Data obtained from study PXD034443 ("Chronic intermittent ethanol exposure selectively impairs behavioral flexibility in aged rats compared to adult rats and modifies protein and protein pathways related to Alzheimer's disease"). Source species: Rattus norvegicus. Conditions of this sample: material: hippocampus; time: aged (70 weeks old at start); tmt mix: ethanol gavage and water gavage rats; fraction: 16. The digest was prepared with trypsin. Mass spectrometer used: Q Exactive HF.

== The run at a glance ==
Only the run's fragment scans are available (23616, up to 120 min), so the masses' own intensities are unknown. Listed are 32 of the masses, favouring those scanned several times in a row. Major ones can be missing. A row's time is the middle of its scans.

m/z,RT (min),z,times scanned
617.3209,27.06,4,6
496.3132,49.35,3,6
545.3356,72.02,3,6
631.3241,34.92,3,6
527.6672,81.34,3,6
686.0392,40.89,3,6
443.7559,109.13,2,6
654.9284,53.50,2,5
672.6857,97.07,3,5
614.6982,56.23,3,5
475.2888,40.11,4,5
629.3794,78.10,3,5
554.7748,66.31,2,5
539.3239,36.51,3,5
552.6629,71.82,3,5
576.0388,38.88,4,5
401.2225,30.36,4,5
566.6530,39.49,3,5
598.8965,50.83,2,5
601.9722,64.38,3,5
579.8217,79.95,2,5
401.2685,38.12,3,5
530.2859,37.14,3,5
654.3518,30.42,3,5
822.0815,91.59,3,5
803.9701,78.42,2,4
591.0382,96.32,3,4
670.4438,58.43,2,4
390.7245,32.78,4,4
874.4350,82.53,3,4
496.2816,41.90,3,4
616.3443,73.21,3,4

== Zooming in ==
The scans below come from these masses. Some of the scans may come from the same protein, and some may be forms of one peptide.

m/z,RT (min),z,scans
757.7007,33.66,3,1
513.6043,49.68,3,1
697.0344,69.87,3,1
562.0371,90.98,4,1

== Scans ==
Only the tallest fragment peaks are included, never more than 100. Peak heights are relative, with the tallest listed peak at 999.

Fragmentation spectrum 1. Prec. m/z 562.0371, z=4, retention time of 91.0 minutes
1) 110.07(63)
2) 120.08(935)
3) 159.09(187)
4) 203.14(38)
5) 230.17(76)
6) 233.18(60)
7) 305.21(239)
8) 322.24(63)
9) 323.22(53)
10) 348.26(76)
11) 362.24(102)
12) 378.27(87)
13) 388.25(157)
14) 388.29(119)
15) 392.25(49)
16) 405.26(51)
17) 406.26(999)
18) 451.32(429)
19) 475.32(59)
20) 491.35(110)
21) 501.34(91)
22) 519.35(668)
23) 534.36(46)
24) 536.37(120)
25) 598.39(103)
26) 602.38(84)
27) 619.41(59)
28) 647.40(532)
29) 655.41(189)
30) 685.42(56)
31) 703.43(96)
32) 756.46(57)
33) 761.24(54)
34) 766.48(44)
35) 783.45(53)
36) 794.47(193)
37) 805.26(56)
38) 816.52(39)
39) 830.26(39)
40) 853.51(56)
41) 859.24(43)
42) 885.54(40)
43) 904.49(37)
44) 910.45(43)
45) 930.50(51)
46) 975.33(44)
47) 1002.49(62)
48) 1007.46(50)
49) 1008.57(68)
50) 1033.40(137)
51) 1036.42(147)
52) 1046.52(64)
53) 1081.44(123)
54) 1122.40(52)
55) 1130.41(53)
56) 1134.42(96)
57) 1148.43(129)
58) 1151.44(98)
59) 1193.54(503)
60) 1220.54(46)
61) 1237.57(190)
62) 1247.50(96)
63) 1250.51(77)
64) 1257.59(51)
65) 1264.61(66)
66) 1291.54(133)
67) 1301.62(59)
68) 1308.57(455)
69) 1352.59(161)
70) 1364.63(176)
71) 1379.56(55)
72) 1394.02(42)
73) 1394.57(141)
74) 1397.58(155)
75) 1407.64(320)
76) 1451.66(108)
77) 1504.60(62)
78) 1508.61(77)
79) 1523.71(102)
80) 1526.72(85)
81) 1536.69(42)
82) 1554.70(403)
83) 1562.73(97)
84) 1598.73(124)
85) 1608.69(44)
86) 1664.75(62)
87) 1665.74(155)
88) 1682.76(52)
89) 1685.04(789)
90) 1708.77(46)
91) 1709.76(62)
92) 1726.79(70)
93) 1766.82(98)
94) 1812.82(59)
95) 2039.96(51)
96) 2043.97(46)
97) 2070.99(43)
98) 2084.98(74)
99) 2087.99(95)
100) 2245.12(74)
Top candidate: [+304.2071]-TIQFVDWC[+57.0215]PTGFK[+304.2071] plus a calcium ion in place of two protons (+37.947 Da), site not determined 90%
Protein: Tubulin alpha-1A chain (Tuba1a, P68370) (or a close relative)
Peak labels: 406.26 b1, 120.08 imm. F, 519.35 b2, 647.40 b3, 451.32 y1, 305.21 whole tag, 794.47 b4, 655.41 y3, 159.09 imm. W, 1352.59 y8, 1598.73 y10, 491.35 a2, 1451.66 y9, 598.39 y2, 501.34 b2-H2O, 378.27 a1, 2245.12 parent, 1726.79 y11, 1046.52 b6, 1709.76 y11-NH3, 619.41 a3, 756.46 y4, 853.51 y5, 1708.77 y11-H2O, 766.48 a4

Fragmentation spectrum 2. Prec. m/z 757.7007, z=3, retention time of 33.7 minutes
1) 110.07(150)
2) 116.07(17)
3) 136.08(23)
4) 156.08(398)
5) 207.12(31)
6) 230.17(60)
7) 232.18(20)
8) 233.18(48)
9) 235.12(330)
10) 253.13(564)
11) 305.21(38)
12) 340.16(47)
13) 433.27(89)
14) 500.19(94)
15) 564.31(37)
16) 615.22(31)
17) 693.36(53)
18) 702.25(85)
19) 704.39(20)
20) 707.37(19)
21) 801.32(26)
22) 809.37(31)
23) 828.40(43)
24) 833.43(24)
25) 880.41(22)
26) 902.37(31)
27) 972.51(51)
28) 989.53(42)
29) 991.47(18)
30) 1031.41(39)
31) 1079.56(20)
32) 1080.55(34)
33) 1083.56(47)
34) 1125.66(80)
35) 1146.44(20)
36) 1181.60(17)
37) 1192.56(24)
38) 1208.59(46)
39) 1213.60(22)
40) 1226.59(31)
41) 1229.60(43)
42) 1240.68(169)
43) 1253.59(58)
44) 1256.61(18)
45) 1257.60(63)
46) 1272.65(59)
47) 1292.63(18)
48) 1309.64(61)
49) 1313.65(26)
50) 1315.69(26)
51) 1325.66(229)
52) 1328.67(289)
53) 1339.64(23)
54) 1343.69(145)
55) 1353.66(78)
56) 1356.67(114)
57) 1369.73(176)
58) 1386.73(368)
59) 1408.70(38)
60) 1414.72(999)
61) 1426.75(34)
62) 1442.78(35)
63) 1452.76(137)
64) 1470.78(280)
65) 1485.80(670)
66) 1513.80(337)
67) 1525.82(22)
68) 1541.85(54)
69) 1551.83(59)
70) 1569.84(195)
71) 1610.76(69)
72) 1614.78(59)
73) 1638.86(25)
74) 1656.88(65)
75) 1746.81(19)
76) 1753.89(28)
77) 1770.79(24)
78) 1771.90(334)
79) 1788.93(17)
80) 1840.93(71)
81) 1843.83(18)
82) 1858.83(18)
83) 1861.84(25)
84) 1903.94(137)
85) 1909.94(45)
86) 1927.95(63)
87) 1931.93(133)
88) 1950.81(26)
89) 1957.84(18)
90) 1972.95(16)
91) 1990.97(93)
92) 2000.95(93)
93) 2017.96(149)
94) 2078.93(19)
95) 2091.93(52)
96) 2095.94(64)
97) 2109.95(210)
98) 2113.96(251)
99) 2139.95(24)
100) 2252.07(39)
Top candidate: [+304.2071]-QMEK[+304.2071]DETVSDC[+57.0215]SPH 99%
Protein: F-actin-capping protein subunit beta (Capzb, Q5XI32)
Peak labels: 253.13 y2, 156.08 y1, 1771.90 b10, 235.12 y2-H2O, 1470.78 b7, 1569.84 b8, 1369.73 b6, 1240.68 b5, 110.07 imm. H, 1903.94 a11, 1452.76 b7-H2O, 1931.93 b11, 500.19 y4, 2000.95 b12-H2O, 433.27 b1, 702.25 y6, 1125.66 b4, 1656.88 b9, 1551.83 b8-H2O, 1541.85 a8, 693.36 b3, 340.16 y3, 1031.41 y9, 305.21 whole tag, 564.31 b2, 1442.78 a7, 615.22 y5, 902.37 y8, 1753.89 b10-H2O, 801.32 y7, 1638.86 b9-H2O, 1146.44 y10

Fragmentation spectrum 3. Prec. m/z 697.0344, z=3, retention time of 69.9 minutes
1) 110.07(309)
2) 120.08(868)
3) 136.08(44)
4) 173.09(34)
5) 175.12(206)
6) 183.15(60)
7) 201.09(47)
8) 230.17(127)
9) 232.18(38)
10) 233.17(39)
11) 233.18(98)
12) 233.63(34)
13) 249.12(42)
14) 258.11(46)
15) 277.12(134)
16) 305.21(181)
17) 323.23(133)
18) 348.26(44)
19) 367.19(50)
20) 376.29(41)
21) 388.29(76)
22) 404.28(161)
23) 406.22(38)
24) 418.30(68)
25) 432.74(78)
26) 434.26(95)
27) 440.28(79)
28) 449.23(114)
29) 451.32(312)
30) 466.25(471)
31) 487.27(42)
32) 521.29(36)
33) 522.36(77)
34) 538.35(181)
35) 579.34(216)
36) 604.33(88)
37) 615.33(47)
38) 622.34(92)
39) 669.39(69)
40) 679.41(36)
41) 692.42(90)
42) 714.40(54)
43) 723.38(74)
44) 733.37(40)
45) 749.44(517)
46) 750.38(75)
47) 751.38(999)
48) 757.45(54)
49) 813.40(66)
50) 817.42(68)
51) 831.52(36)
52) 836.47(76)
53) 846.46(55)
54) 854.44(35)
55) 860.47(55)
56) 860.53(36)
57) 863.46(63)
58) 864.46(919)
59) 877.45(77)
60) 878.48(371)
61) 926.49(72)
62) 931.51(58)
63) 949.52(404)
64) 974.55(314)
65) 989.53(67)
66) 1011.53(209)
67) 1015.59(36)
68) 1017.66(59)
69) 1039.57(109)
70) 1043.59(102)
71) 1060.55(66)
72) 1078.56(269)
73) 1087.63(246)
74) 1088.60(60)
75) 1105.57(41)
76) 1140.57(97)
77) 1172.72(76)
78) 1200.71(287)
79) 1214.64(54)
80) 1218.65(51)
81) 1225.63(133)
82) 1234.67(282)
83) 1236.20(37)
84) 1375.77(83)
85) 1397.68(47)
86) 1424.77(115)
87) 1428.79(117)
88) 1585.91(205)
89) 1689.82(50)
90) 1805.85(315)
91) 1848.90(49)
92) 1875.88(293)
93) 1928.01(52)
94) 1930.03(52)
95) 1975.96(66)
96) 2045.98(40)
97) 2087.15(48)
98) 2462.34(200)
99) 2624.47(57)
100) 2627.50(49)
Top candidate: [+304.2071]-ESTELFEAEGILPGHR 99%
Protein: NADH:ubiquinone oxidoreductase subunit V3 (Ndufv3, G3V644)
Peak labels: 751.38 b4, 864.46 b5, 120.08 imm. F, 749.44 y7, 466.25 y4, 949.52 y9, 878.48 y8, 110.07 imm. H, 1078.56 y10, 579.34 y5, 1011.53 b6, 175.12 y1, 305.21 whole tag, 277.12 internal FE, 1225.63 y11, 449.23 y4-NH3, 1140.57 b7, 434.26 b1, 622.34 b3, 692.42 y6, 604.33 b3-H2O, 836.47 a5, 723.38 a4, 1060.55 y10-H2O, 931.51 y9-H2O, 860.47 y8-H2O, 846.46 b5-H2O, 1397.68 b10, 201.09 internal EA, 258.11 internal AEG, 249.12 internal FE-CO, 733.37 b4-H2O, 521.29 b2, 173.09 internal EA-CO, 233.63 y4++

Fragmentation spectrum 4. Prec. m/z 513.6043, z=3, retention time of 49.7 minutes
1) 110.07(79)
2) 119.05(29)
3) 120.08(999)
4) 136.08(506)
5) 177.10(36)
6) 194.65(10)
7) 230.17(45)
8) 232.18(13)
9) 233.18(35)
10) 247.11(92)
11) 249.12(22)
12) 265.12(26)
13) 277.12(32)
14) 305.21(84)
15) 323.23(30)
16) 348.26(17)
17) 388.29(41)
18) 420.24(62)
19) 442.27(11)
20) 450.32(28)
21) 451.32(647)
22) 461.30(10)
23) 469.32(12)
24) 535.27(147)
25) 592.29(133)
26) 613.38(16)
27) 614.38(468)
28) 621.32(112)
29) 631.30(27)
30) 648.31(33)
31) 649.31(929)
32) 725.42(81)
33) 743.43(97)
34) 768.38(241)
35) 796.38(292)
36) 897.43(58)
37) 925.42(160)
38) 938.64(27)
Top candidate: [+304.2071]-DDGGFEYK[+304.2071] 99%
Protein: Coatomer subunit gamma-2 (Copg2, D4ABY2)
Peak labels: 120.08 imm. F, 649.31 b4, 451.32 y1, 136.08 imm. Y, 614.38 y2, 796.38 b5, 768.38 a5, 925.42 b6, 535.27 b2, 592.29 b3, 621.32 a4, 743.43 y3, 305.21 whole tag, 725.42 y3-H2O, 420.24 b1, 897.43 a6, 277.12 internal FE, 631.30 b4-H2O, 249.12 internal FE-CO

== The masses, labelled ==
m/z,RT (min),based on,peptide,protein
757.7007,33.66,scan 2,[+304.2071]-QMEK[+304.2071]DETVSDC[+57.0215]SPH,Capzb
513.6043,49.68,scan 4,[+304.2071]-DDGGFEYK[+304.2071],Copg2
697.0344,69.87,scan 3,[+304.2071]-ESTELFEAEGILPGHR,Ndufv3
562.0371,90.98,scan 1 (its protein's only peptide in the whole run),[+304.2071]-TIQFVDWC[+57.0215]PTGFK[+304.2071] with a calcium ion in place of two protons (+37.947 Da) (unlocalised),Tuba1a (or a close relative) (rests on one peptide)